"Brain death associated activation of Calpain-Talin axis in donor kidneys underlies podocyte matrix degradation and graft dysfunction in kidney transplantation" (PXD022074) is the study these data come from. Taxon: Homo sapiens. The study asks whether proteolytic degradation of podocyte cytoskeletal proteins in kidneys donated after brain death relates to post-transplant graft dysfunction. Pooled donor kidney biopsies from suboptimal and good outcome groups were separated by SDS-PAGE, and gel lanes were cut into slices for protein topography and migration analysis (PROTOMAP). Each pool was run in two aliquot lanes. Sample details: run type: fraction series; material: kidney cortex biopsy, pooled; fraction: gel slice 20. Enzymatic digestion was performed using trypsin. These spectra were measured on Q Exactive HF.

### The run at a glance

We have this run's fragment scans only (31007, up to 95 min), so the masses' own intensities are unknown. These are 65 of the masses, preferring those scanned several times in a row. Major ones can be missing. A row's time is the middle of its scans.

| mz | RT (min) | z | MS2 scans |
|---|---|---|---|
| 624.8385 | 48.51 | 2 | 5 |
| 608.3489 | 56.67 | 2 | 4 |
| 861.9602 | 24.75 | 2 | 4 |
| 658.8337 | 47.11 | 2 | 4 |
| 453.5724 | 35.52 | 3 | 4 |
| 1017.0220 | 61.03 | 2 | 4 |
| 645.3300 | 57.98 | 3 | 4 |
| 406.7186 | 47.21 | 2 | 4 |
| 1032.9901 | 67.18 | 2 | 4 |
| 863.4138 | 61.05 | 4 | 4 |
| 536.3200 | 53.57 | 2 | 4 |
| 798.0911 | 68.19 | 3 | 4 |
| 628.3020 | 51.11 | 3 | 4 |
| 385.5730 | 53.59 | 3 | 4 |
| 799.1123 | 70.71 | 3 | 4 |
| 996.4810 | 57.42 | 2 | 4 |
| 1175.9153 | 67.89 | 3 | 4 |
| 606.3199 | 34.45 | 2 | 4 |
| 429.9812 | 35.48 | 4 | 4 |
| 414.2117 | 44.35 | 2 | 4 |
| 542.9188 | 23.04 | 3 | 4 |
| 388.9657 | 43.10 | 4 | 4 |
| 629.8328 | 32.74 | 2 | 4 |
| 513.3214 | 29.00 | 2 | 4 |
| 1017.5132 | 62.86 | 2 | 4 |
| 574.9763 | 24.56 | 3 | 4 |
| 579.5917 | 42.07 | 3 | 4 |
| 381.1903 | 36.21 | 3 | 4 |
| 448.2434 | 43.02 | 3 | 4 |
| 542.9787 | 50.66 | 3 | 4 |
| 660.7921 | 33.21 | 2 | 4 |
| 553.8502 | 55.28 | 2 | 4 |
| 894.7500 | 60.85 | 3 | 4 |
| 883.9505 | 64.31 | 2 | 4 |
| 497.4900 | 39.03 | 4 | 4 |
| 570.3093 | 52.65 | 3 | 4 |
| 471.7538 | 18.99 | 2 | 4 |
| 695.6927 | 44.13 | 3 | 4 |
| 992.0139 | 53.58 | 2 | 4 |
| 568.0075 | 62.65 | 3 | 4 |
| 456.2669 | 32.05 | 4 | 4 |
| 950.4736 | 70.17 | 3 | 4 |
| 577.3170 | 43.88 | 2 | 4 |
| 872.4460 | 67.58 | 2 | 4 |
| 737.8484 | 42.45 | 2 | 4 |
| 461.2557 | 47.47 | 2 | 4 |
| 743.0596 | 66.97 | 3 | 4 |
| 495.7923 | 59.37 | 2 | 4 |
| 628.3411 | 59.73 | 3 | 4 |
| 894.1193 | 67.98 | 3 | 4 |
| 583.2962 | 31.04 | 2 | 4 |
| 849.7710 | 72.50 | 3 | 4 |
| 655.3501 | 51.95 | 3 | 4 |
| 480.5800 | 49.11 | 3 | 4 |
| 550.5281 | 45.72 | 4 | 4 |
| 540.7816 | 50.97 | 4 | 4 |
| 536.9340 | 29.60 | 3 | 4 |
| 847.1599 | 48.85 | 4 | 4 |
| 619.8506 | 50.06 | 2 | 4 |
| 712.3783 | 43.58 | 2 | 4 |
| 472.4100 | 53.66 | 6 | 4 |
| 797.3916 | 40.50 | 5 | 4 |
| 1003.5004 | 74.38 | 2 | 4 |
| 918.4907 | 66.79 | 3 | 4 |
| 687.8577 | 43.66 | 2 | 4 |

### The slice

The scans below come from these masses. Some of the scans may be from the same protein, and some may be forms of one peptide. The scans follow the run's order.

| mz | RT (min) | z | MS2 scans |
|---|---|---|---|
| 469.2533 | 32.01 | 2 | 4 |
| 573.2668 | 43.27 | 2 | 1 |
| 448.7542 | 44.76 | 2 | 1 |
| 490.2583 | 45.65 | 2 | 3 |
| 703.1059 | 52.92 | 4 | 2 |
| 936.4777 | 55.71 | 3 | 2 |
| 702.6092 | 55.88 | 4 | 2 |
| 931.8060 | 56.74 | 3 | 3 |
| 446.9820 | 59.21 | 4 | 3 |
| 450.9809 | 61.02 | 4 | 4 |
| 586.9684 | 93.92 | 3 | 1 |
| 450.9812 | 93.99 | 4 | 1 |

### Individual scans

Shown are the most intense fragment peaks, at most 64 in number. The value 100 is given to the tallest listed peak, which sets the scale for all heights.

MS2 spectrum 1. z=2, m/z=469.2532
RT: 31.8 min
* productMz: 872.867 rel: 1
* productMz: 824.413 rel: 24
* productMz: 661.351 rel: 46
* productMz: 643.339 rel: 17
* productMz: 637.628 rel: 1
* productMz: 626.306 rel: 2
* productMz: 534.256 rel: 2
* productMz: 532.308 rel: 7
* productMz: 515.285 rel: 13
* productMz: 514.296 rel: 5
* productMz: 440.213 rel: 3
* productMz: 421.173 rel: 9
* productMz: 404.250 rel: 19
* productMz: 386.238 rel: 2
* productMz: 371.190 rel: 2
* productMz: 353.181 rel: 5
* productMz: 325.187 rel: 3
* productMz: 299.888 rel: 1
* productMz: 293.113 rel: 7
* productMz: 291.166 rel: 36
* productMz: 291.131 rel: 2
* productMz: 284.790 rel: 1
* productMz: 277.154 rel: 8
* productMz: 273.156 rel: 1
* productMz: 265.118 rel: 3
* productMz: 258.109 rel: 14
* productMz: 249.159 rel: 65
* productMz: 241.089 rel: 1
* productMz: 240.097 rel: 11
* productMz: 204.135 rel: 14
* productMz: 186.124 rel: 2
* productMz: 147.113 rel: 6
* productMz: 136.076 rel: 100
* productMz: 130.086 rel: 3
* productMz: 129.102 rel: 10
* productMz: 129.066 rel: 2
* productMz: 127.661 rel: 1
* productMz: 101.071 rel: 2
Ranking:
1. LYEQLSGK (99%)
What each peak is: 147.11 (y1) | 204.14 (y2) | 291.17 (y3) | 404.25 (y4) | 532.31 (y5) | 661.35 (y6) | 824.41 (y7) | 277.15 (b2) | 534.26 (b4) | 129.10 (y1-H2O) | 130.09 (y1-NH3) | 186.12 (y2-H2O) | 273.16 (y3-H2O) | 386.24 (y4-H2O) | 514.30 (y5-H2O) | 515.29 (y5-NH3) | 643.34 (y6-H2O) | 249.16 (a2) | 240.10 (internal-EQ-H2O) | 258.11 (internal-EQ) | 265.12 (internal-YE-CO) | 293.11 (internal-YE) | 353.18 (internal-EQL-H2O) | 371.19 (internal-EQL) | 421.17 (internal-YEQ) | 101.07 (Imm-Q) | 136.08 (Imm-Y)

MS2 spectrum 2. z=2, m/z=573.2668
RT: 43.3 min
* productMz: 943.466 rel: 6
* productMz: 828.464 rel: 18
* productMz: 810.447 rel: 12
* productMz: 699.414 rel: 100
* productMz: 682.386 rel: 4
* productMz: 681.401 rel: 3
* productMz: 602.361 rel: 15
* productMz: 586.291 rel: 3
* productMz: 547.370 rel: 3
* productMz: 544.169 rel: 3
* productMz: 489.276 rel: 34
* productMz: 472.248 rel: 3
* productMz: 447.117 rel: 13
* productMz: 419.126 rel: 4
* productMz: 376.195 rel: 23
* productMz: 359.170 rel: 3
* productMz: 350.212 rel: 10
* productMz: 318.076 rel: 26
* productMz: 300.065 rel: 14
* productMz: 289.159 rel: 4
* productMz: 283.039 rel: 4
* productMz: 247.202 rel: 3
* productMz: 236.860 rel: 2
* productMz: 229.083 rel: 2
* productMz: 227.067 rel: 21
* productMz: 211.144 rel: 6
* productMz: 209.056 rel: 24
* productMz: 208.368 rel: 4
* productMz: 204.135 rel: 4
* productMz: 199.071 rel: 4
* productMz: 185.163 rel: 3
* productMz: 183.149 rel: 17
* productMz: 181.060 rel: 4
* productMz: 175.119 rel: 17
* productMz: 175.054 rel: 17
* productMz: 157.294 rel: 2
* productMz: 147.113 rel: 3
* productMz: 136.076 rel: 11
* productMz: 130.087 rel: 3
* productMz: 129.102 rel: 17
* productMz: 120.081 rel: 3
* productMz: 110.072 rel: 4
Ranking:
1. [Acetyl]-C[Carbamidomethyl]DEPILSNR (90%)
What each peak is: 175.12 (y1) | 289.16 (y2) | 376.20 (y3) | 489.28 (y4) | 602.36 (y5) | 699.41 (y6) | 350.21 (y6^2+) | 828.46 (y7) | 943.47 (y8) | 472.25 (y8^2+) | 318.08 (b2) | 447.12 (b3) | 544.17 (b4) | 359.17 (y3-NH3) | 681.40 (y6-H2O) | 682.39 (y6-NH3) | 810.45 (y7-H2O) | 300.07 (b2-H2O) | 175.05 (a1) | 419.13 (a3) | 183.15 (internal-PI-CO) | 211.14 (internal-PI)

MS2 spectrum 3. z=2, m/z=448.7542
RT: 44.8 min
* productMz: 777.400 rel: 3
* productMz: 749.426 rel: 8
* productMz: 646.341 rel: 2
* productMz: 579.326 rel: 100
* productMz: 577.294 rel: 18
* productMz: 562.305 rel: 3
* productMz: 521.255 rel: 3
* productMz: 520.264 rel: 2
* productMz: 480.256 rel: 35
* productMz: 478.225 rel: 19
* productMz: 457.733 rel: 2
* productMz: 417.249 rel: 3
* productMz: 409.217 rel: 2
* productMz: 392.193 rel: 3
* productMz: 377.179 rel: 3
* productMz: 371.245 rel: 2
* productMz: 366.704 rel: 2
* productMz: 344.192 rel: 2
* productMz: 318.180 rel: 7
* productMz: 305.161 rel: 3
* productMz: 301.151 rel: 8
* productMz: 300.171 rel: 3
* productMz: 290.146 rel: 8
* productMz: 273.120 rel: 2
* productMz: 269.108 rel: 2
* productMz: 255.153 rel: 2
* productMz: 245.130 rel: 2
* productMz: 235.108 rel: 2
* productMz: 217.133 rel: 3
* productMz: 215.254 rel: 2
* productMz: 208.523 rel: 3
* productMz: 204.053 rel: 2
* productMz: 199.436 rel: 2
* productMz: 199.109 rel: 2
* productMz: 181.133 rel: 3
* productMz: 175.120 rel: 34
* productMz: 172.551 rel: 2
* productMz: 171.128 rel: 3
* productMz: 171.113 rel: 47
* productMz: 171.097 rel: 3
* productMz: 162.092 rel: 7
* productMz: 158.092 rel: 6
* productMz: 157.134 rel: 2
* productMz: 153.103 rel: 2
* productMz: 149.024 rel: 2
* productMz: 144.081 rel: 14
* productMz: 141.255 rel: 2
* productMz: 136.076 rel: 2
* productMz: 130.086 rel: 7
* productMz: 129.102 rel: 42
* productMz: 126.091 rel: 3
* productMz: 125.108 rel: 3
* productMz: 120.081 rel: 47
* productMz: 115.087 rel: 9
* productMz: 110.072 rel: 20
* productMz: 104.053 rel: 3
Ranking:
1. FK[Acetyl]VASFR (75%)
2. [Acetyl]-FKVASFR (15%)
What each peak is (best match): 175.12 (y1) | 409.22 (y3) | 480.26 (y4) | 579.33 (y5) | 749.43 (y6) | 318.18 (b2) | 417.25 (b3) | 158.09 (y1-NH3) | 305.16 (y2-NH3) | 392.19 (y3-NH3) | 562.31 (y5-NH3) | 366.70 (y6-NH3^2+) | 300.17 (b2-H2O) | 301.15 (b2-NH3) | 171.11 (internal-VA) | 235.11 (internal-SF) | 120.08 (Imm-F) | 126.09 (Imm-K(ac)-NH3)

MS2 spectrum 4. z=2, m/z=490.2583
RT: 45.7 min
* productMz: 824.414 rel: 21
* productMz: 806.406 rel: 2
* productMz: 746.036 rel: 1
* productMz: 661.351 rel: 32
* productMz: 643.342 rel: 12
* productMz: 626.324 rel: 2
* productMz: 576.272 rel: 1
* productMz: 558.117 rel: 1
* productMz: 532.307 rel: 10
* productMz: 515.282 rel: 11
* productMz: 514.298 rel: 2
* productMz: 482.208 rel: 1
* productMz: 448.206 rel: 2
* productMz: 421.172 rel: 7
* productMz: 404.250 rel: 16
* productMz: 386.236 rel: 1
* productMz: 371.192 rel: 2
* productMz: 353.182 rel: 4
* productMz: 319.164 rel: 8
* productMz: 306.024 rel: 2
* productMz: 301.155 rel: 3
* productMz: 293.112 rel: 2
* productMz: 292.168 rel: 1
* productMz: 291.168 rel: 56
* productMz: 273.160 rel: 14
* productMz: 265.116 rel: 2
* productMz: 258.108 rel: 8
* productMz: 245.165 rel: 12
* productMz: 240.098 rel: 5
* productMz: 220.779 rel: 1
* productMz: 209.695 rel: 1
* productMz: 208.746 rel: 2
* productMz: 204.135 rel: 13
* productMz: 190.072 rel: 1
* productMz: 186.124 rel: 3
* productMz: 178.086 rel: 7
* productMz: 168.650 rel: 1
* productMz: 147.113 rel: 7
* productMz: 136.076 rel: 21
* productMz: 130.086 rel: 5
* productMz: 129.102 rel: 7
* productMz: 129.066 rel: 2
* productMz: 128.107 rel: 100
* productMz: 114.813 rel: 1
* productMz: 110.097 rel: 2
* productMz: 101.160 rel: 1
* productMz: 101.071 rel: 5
Compared with scan 1, this peptide measures about 42.01 Da heavier. Recurring here: that scan's y1, y2, y3, y4, y5, y6 and y7. Shifted by that mass: scan 1's b2 to 319.16, b4 to 576.27.
Ranking:
1. [Acetyl]-LYEQLSGK (85%)
2. none of these (15%)
What each peak is: 147.11 (y1) | 204.14 (y2) | 291.17 (y3) | 404.25 (y4) | 532.31 (y5) | 661.35 (y6) | 824.41 (y7) | 319.16 (b2) | 448.21 (b3) | 576.27 (b4) | 129.10 (y1-H2O) | 130.09 (y1-NH3) | 186.12 (y2-H2O) | 273.16 (y3-H2O) | 386.24 (y4-H2O) | 514.30 (y5-H2O) | 515.28 (y5-NH3) | 643.34 (y6-H2O) | 806.41 (y7-H2O) | 301.16 (b2-H2O) | 128.11 (a1) | 240.10 (internal-EQ-H2O) | 258.11 (internal-EQ) | 265.12 (internal-YE-CO) | 293.11 (internal-YE) | 353.18 (internal-EQL-H2O) | 371.19 (internal-EQL) | 421.17 (internal-YEQ) | 101.07 (Imm-Q) | 136.08 (Imm-Y)

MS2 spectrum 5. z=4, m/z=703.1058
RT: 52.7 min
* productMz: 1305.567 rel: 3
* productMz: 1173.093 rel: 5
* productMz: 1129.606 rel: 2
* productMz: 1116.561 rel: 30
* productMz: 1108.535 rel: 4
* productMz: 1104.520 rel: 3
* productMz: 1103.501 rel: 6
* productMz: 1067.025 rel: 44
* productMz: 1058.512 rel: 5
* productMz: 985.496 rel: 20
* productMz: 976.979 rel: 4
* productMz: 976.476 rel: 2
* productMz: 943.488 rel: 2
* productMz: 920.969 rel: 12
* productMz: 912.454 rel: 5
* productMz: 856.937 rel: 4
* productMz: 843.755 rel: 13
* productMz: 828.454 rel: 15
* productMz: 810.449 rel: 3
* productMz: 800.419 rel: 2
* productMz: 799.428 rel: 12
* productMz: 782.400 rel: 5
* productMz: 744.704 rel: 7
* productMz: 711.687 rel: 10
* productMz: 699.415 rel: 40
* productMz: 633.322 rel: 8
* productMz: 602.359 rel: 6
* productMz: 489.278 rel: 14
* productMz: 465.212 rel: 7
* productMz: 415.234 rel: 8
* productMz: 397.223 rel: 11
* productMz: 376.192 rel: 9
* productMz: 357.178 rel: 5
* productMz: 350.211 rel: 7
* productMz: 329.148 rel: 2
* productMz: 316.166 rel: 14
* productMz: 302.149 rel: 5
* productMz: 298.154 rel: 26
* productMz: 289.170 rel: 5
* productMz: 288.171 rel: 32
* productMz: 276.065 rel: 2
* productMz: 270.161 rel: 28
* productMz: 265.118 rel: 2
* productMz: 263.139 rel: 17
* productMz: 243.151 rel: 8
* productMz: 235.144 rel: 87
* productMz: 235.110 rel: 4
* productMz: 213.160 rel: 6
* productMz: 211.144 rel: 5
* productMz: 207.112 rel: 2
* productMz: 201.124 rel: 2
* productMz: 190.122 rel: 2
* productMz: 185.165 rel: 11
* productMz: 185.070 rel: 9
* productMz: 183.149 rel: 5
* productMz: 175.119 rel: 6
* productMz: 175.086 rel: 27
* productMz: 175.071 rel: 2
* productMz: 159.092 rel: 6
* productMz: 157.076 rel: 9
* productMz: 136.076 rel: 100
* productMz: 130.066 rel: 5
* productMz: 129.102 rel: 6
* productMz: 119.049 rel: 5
Compared with scan 2, this peptide measures about 1663.88 Da heavier. Shared peaks include scan 2's y1, y3, y4, y5, y6, y6^2+, y7 and y8.
Ranking:
1. YVW[Oxidation]LVYEQDRPLKC[Carbamidomethyl]DEPILSNR (90%)
What each peak is: 175.12 (y1) | 376.19 (y3) | 489.28 (y4) | 602.36 (y5) | 699.42 (y6) | 350.21 (y6^2+) | 828.45 (y7) | 943.49 (y8) | 1103.50 (y9) | 799.43 (y13^2+) | 856.94 (y14^2+) | 920.97 (y15^2+) | 985.50 (y16^2+) | 1067.03 (y17^2+) | 711.69 (y17^3+) | 1116.56 (y18^2+) | 744.70 (y18^3+) | 1173.09 (y19^2+) | 782.40 (y19^3+) | 263.14 (b2) | 465.21 (b3) | 1104.52 (b17^2+) | 810.45 (y7-H2O) | 912.45 (y15-NH3^2+) | 976.48 (y16-H2O^2+) | 976.98 (y16-NH3^2+) | 1058.51 (y17-NH3^2+) | 235.14 (a2) | 183.15 (internal-PL-CO) | 185.17 (internal-LV-CO) | 201.12 (internal-LS) | 211.14 (internal-PL) | 213.16 (internal-LV) | 276.07 (internal-C[Carbamidomethyl]D) | 288.17 (internal-W[Oxidation]L-CO) | 302.15 (internal-VW[Oxidation]) | 316.17 (internal-W[Oxidation]L) | 415.23 (internal-VW[Oxidation]L) | 136.08 (Imm-Y) | 159.09 (Imm-W)

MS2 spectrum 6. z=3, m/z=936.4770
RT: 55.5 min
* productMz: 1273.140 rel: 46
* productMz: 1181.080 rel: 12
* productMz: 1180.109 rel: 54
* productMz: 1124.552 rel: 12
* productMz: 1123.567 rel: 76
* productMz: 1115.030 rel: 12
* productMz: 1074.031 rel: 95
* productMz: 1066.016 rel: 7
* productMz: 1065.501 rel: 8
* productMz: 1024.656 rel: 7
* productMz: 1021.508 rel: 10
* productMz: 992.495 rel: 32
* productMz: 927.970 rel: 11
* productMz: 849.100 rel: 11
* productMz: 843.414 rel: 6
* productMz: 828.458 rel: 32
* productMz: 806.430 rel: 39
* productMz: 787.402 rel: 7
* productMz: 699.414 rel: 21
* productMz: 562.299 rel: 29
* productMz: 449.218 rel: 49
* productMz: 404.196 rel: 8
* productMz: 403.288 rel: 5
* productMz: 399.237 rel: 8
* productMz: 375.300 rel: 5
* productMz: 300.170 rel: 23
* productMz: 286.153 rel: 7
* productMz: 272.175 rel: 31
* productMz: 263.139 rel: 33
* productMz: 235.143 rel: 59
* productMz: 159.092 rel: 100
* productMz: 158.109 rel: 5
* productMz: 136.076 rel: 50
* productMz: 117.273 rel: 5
Ranking:
1. YVWLVYEQDR[Methyl]PLKC[Carbamidomethyl]DEPILSNR (20%)
2. YVWLVYEQDRPLKC[Carbamidomethyl]D[Methyl]EPILSNR (10%)
3. YVWLVYEQDRPLK[Methyl]C[Carbamidomethyl]DEPILSNR (10%)
4. none of these (60%)
What each peak is (best match): 699.41 (y6) | 828.46 (y7) | 806.43 (y13^2+) | 927.97 (y15^2+) | 992.50 (y16^2+) | 1074.03 (y17^2+) | 1123.57 (y18^2+) | 1180.11 (y19^2+) | 1273.14 (y20^2+) | 849.10 (y20^3+) | 263.14 (b2) | 449.22 (b3) | 562.30 (b4) | 1065.50 (y17-NH3^2+) | 235.14 (a2) | 272.18 (internal-WL-CO) | 286.15 (internal-VW) | 300.17 (internal-WL) | 399.24 (internal-VWL) | 136.08 (Imm-Y) | 159.09 (Imm-W)

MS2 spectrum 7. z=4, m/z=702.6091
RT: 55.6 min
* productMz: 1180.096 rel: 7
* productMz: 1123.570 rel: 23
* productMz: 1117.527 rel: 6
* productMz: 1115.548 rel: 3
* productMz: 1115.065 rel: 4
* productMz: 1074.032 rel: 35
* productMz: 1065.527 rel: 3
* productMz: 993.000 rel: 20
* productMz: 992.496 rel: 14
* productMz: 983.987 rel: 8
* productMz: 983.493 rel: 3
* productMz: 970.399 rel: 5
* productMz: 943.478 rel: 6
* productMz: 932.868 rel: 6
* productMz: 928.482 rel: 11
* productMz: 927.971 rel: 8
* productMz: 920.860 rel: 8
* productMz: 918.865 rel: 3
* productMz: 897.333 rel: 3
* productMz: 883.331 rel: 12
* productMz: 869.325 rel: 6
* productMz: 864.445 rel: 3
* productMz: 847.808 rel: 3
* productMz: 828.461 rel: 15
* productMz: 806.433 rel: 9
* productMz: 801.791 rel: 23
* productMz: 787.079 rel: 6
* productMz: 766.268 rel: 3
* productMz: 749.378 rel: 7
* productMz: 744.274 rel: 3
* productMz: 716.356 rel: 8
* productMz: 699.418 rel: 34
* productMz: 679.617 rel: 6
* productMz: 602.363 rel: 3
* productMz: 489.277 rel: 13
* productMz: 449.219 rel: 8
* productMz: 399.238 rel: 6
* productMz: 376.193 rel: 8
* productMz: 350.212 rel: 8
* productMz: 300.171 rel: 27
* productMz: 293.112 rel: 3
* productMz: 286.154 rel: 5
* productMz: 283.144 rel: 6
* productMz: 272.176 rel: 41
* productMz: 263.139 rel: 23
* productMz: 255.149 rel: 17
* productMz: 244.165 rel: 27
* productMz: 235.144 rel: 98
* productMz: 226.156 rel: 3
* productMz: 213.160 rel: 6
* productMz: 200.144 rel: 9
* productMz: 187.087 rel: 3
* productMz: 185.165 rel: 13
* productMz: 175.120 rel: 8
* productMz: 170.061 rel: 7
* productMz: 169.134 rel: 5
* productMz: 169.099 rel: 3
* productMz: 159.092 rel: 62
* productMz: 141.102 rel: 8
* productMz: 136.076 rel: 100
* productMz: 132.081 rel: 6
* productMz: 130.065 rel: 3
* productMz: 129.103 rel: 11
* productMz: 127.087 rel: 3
Relative to scan 5, the neutral mass is about 1.99 Da lighter. Recurring here: scan 5's y1, y3, y4, y5, y6, y6^2+, y7 and y8.
Ranking:
1. YVWLVYEQDRPLKC[Propionamide]DEPILSNR (90%)
What each peak is: 175.12 (y1) | 376.19 (y3) | 489.28 (y4) | 602.36 (y5) | 699.42 (y6) | 350.21 (y6^2+) | 828.46 (y7) | 943.48 (y8) | 1117.53 (y9) | 806.43 (y13^2+) | 927.97 (y15^2+) | 992.50 (y16^2+) | 1074.03 (y17^2+) | 716.36 (y17^3+) | 1123.57 (y18^2+) | 749.38 (y18^3+) | 1180.10 (y19^2+) | 787.08 (y19^3+) | 263.14 (b2) | 449.22 (b3) | 983.49 (y16-H2O^2+) | 983.99 (y16-NH3^2+) | 1065.53 (y17-NH3^2+) | 1115.07 (y18-NH3^2+) | 235.14 (a2) | 185.17 (internal-LV-CO) | 213.16 (internal-LV) | 272.18 (internal-WL-CO) | 286.15 (internal-VW) | 293.11 (internal-YE) | 300.17 (internal-WL) | 399.24 (internal-VWL) | 136.08 (Imm-Y) | 159.09 (Imm-W) | 993.00 (y16^2+ 13C)

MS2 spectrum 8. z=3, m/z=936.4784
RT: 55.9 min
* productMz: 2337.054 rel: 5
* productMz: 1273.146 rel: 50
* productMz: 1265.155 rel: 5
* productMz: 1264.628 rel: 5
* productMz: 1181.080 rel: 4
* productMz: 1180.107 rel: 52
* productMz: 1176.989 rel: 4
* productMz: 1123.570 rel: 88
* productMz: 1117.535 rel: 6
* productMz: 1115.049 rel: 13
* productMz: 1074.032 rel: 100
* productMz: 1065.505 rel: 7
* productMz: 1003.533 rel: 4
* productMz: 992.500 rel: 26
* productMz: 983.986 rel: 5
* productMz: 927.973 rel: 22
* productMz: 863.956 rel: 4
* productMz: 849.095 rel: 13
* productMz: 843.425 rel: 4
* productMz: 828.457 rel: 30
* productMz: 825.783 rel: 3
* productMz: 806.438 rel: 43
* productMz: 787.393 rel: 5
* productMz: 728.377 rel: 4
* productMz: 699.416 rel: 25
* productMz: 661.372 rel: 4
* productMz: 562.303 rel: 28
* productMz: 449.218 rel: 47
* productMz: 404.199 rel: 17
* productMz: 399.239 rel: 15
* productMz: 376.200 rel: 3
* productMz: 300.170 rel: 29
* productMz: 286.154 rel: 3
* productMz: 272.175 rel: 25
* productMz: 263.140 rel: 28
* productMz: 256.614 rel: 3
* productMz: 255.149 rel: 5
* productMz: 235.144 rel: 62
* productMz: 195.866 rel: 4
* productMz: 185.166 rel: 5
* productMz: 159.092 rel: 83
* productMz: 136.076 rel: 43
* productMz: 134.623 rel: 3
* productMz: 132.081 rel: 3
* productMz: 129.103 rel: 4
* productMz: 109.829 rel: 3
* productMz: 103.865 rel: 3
Ranking: no peptide assigned

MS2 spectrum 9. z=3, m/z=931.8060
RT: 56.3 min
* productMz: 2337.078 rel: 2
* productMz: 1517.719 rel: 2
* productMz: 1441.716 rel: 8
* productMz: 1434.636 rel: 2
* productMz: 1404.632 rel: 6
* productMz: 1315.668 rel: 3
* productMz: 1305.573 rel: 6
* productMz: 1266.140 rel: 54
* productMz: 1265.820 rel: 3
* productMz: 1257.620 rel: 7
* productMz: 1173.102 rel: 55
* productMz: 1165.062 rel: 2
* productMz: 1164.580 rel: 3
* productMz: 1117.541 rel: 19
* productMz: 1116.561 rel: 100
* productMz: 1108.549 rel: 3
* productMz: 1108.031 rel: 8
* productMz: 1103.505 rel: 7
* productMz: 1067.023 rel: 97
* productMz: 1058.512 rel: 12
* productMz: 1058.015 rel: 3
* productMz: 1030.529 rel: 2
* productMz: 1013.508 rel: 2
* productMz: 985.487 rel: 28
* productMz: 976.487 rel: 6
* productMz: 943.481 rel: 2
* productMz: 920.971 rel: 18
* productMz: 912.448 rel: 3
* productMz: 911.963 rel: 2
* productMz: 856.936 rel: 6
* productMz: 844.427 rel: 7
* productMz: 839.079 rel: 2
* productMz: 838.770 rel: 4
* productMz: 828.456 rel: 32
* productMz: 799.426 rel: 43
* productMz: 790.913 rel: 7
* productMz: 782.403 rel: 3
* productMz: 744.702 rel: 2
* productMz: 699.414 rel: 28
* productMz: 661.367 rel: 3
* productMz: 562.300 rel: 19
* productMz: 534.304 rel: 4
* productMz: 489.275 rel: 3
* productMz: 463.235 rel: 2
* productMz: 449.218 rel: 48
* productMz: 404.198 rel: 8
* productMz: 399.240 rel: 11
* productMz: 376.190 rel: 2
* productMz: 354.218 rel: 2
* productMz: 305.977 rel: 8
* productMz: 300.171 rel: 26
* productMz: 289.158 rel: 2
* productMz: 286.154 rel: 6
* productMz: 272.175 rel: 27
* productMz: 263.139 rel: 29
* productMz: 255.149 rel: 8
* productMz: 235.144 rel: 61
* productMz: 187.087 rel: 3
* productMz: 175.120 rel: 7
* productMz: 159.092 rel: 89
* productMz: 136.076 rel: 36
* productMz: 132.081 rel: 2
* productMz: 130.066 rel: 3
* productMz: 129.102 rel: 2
Compared with scan 7, this peptide measures about 14.01 Da lighter. The peaks in common include that scan's b2, b3, y1, y3, y4, y6, y7 and y8. Moved by the same mass, divided by the ion's charge: that scan's y9 to 1103.51, y13^2+ to 799.43, y15^2+ to 920.97, y16^2+ to 985.49, y17^2+ to 1067.02.
Ranking:
1. YVWLVYEQDRPLKC[Carbamidomethyl]DEPILSNR (99%)
What each peak is: 175.12 (y1) | 289.16 (y2) | 376.19 (y3) | 489.28 (y4) | 699.41 (y6) | 828.46 (y7) | 943.48 (y8) | 1103.51 (y9) | 799.43 (y13^2+) | 856.94 (y14^2+) | 920.97 (y15^2+) | 985.49 (y16^2+) | 1067.02 (y17^2+) | 1116.56 (y18^2+) | 1173.10 (y19^2+) | 782.40 (y19^3+) | 1266.14 (y20^2+) | 844.43 (y20^3+) | 1315.67 (y21^2+) | 263.14 (b2) | 449.22 (b3) | 562.30 (b4) | 661.37 (b5) | 463.24 (y8-H2O^2+) | 790.91 (y13-NH3^2+) | 911.96 (y15-H2O^2+) | 912.45 (y15-NH3^2+) | 976.49 (y16-H2O^2+) | 1058.02 (y17-H2O^2+) | 1058.51 (y17-NH3^2+) | 1108.03 (y18-NH3^2+) | 1164.58 (y19-NH3^2+) | 1257.62 (y20-NH3^2+) | 235.14 (a2) | 534.30 (a4) | 272.18 (internal-WL-CO) | 286.15 (internal-VW) | 300.17 (internal-WL) | 399.24 (internal-VWL) | 136.08 (Imm-Y) | 159.09 (Imm-W)

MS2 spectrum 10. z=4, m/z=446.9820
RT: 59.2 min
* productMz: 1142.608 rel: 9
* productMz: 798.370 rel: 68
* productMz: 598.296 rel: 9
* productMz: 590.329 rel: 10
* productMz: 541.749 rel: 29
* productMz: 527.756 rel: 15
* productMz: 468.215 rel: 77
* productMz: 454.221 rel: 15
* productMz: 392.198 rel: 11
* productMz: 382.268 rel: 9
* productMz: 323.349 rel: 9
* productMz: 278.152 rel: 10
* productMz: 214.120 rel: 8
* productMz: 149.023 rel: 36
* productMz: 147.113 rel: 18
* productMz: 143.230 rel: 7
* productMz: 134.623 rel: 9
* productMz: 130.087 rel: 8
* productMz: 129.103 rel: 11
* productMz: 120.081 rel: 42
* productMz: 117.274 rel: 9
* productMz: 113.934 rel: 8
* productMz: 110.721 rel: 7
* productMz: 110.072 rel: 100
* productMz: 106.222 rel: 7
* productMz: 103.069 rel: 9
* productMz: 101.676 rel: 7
Ranking:
1. [Delta:H(2)C(2)]-YREWHHFLVVNMK (85%)
2. none of these (15%)
What each peak is: 147.11 (y1) | 278.15 (y2) | 392.20 (y3) | 590.33 (y5) | 798.37 (b5) | 468.22 (b6^2+) | 541.75 (b7^2+) | 598.30 (b8^2+) | 129.10 (y1-H2O) | 130.09 (y1-NH3) | 214.12 (internal-VN) | 110.07 (Imm-H) | 120.08 (Imm-F)

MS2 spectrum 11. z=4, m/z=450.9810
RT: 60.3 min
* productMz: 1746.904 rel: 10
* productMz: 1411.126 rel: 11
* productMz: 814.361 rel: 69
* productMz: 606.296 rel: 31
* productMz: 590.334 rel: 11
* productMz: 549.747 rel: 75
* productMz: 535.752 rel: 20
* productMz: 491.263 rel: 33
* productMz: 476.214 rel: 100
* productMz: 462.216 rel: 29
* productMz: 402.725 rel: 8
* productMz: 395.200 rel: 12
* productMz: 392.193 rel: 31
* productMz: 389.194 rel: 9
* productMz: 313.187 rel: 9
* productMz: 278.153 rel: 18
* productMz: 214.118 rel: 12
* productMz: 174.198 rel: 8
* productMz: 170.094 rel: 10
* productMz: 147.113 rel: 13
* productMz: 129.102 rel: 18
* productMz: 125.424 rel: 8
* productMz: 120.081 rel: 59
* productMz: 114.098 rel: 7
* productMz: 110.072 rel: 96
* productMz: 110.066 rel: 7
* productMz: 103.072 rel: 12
Compared with scan 10, the neutral mass is about 16.00 Da heavier. Recurring here: that scan's y1, y2, y3 and y5. Moved by the same mass, divided by the ion's charge: that scan's b5 to 814.36, b6^2+ to 476.21, b7^2+ to 549.75, b8^2+ to 606.30.
Ranking:
1. [Acetyl]-YREWHHFLVVNMK (85%)
2. none of these (15%)
What each peak is: 147.11 (y1) | 278.15 (y2) | 392.19 (y3) | 491.26 (y4) | 590.33 (y5) | 814.36 (b5) | 476.21 (b6^2+) | 549.75 (b7^2+) | 606.30 (b8^2+) | 129.10 (y1-H2O) | 214.12 (internal-VN) | 313.19 (internal-VVN) | 110.07 (Imm-H) | 120.08 (Imm-F)

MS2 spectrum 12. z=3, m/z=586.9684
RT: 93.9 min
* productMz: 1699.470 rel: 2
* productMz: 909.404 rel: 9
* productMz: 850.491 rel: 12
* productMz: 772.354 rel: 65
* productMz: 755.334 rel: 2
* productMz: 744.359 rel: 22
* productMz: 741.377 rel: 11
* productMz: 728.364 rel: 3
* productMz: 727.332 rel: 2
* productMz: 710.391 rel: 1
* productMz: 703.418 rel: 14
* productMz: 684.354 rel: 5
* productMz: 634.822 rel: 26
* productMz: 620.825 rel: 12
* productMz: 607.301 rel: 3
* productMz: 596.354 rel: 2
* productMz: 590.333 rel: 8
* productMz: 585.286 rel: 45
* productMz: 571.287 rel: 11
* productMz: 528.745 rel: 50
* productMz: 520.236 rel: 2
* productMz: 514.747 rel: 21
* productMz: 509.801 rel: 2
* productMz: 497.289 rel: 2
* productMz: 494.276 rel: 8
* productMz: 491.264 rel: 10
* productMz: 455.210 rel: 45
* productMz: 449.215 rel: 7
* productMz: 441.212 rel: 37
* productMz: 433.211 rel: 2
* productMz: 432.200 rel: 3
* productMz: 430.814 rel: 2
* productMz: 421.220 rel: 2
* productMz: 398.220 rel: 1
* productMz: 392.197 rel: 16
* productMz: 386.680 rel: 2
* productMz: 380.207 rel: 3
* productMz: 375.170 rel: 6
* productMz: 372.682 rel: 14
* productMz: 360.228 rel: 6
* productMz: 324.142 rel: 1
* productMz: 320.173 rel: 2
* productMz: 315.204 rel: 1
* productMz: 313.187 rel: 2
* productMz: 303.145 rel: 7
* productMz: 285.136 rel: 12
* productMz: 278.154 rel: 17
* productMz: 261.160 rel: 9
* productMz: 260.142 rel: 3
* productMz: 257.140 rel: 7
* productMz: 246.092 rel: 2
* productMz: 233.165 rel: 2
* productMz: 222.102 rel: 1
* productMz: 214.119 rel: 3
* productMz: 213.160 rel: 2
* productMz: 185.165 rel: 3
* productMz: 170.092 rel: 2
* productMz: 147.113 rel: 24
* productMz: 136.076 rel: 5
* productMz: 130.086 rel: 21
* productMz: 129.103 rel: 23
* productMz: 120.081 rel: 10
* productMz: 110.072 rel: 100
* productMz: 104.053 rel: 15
Relative to scan 10, this peptide measures about 26.02 Da lighter. The peaks in common include scan 10's y1, y2, y3 and y5. Shifted by that mass, divided by the ion's charge: scan 10's b5 to 772.35, b6^2+ to 455.21, b7^2+ to 528.75, b8^2+ to 585.29.
Ranking:
1. YREWHHFLVVNMK (99%)
What each peak is: 147.11 (y1) | 278.15 (y2) | 392.20 (y3) | 491.26 (y4) | 590.33 (y5) | 703.42 (y6) | 850.49 (y7) | 494.28 (y8^2+) | 320.17 (b2) | 449.22 (b3) | 772.35 (b5) | 386.68 (b5^2+) | 909.40 (b6) | 455.21 (b6^2+) | 528.75 (b7^2+) | 585.29 (b8^2+) | 634.82 (b9^2+) | 684.35 (b10^2+) | 741.38 (b11^2+) | 129.10 (y1-H2O) | 130.09 (y1-NH3) | 260.14 (y2-H2O) | 375.17 (y3-NH3) | 303.15 (b2-NH3) | 755.33 (b5-NH3) | 520.24 (b7-NH3^2+) | 421.22 (a3) | 744.36 (a5) | 185.17 (internal-LV-CO) | 213.16 (internal-LV) | 214.12 (internal-VN) | 233.17 (internal-FL-CO) | 246.09 (internal-NM) | 257.14 (internal-HF-CO) | 261.16 (internal-FL) | 285.14 (internal-HF) | 313.19 (internal-VVN) | 360.23 (internal-FLV) | 398.22 (internal-HFL) | 497.29 (internal-HFLV) | 104.05 (Imm-M) | 110.07 (Imm-H) | 120.08 (Imm-F) | 136.08 (Imm-Y)

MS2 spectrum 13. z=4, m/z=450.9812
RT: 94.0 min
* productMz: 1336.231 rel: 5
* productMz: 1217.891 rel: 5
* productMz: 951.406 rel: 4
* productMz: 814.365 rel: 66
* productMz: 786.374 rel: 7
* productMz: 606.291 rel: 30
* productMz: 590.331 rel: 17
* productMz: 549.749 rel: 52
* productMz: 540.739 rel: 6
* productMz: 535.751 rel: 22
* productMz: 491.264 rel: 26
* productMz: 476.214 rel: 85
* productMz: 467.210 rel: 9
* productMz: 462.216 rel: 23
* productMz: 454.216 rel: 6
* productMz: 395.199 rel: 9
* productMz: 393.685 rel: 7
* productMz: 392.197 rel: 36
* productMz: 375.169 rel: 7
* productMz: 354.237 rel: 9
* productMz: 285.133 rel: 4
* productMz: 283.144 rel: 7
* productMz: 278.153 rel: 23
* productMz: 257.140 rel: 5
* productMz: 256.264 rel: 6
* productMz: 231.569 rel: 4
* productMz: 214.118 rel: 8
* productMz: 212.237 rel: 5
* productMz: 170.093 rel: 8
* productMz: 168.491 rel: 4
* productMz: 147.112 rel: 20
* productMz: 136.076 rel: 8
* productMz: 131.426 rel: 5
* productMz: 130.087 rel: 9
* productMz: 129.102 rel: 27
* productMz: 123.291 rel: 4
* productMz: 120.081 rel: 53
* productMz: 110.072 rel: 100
The same precursor as scan 11, but 34 min later. The peaks in common include that scan's b6^2+, b7^2+, b8^2+, y1, y2, y3, y4 and y5.
Ranking:
1. [Acetyl]-YREWHHFLVVNMK (90%)
What each peak is: 147.11 (y1) | 278.15 (y2) | 392.20 (y3) | 491.26 (y4) | 590.33 (y5) | 814.37 (b5) | 476.21 (b6^2+) | 549.75 (b7^2+) | 606.29 (b8^2+) | 129.10 (y1-H2O) | 130.09 (y1-NH3) | 375.17 (y3-NH3) | 467.21 (b6-H2O^2+) | 540.74 (b7-H2O^2+) | 214.12 (internal-VN) | 257.14 (internal-HF-CO) | 285.13 (internal-HF) | 110.07 (Imm-H) | 120.08 (Imm-F) | 136.08 (Imm-Y)

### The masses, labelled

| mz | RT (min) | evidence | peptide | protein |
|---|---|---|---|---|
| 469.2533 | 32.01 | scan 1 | LYEQLSGK | PEBP1 |
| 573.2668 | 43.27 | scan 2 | [Acetyl]-C[Carbamidomethyl]DEPILSNR | PEBP1 |
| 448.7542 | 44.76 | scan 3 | FK[Acetyl]VASFR (site uncertain) | PEBP1 |
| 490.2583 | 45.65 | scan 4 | [Acetyl]-LYEQLSGK | PEBP1 |
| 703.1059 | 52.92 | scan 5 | YVW[Oxidation]LVYEQDRPLKC[Carbamidomethyl]DEPILSNR | PEBP1 |
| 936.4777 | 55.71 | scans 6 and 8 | YVWLVYEQDR[Methyl]PLKC[Carbamidomethyl]DEPILSNR (only a guess) | PEBP1, if the peptide is right |
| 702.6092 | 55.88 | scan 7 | YVWLVYEQDRPLKC[Propionamide]DEPILSNR | PEBP1 |
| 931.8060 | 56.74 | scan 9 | YVWLVYEQDRPLKC[Carbamidomethyl]DEPILSNR | PEBP1 |
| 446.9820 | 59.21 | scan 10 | [Delta:H(2)C(2)]-YREWHHFLVVNMK | PEBP1 |
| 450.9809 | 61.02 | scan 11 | [Acetyl]-YREWHHFLVVNMK | PEBP1 |
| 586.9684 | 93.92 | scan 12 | YREWHHFLVVNMK | PEBP1 |
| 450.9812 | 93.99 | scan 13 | [Acetyl]-YREWHHFLVVNMK | PEBP1 |

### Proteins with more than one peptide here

- Scans 1, 2, 3, 4, 5, 7, 9, 10, 11, 12 and 13: 5 peptides of Phosphatidylethanolamine-binding protein 1 (PEBP1, P30086). These scans cover residues 81-93, 120-141, 149-155 and 180-187 of its 187 residues. Scan 6 may belong here too.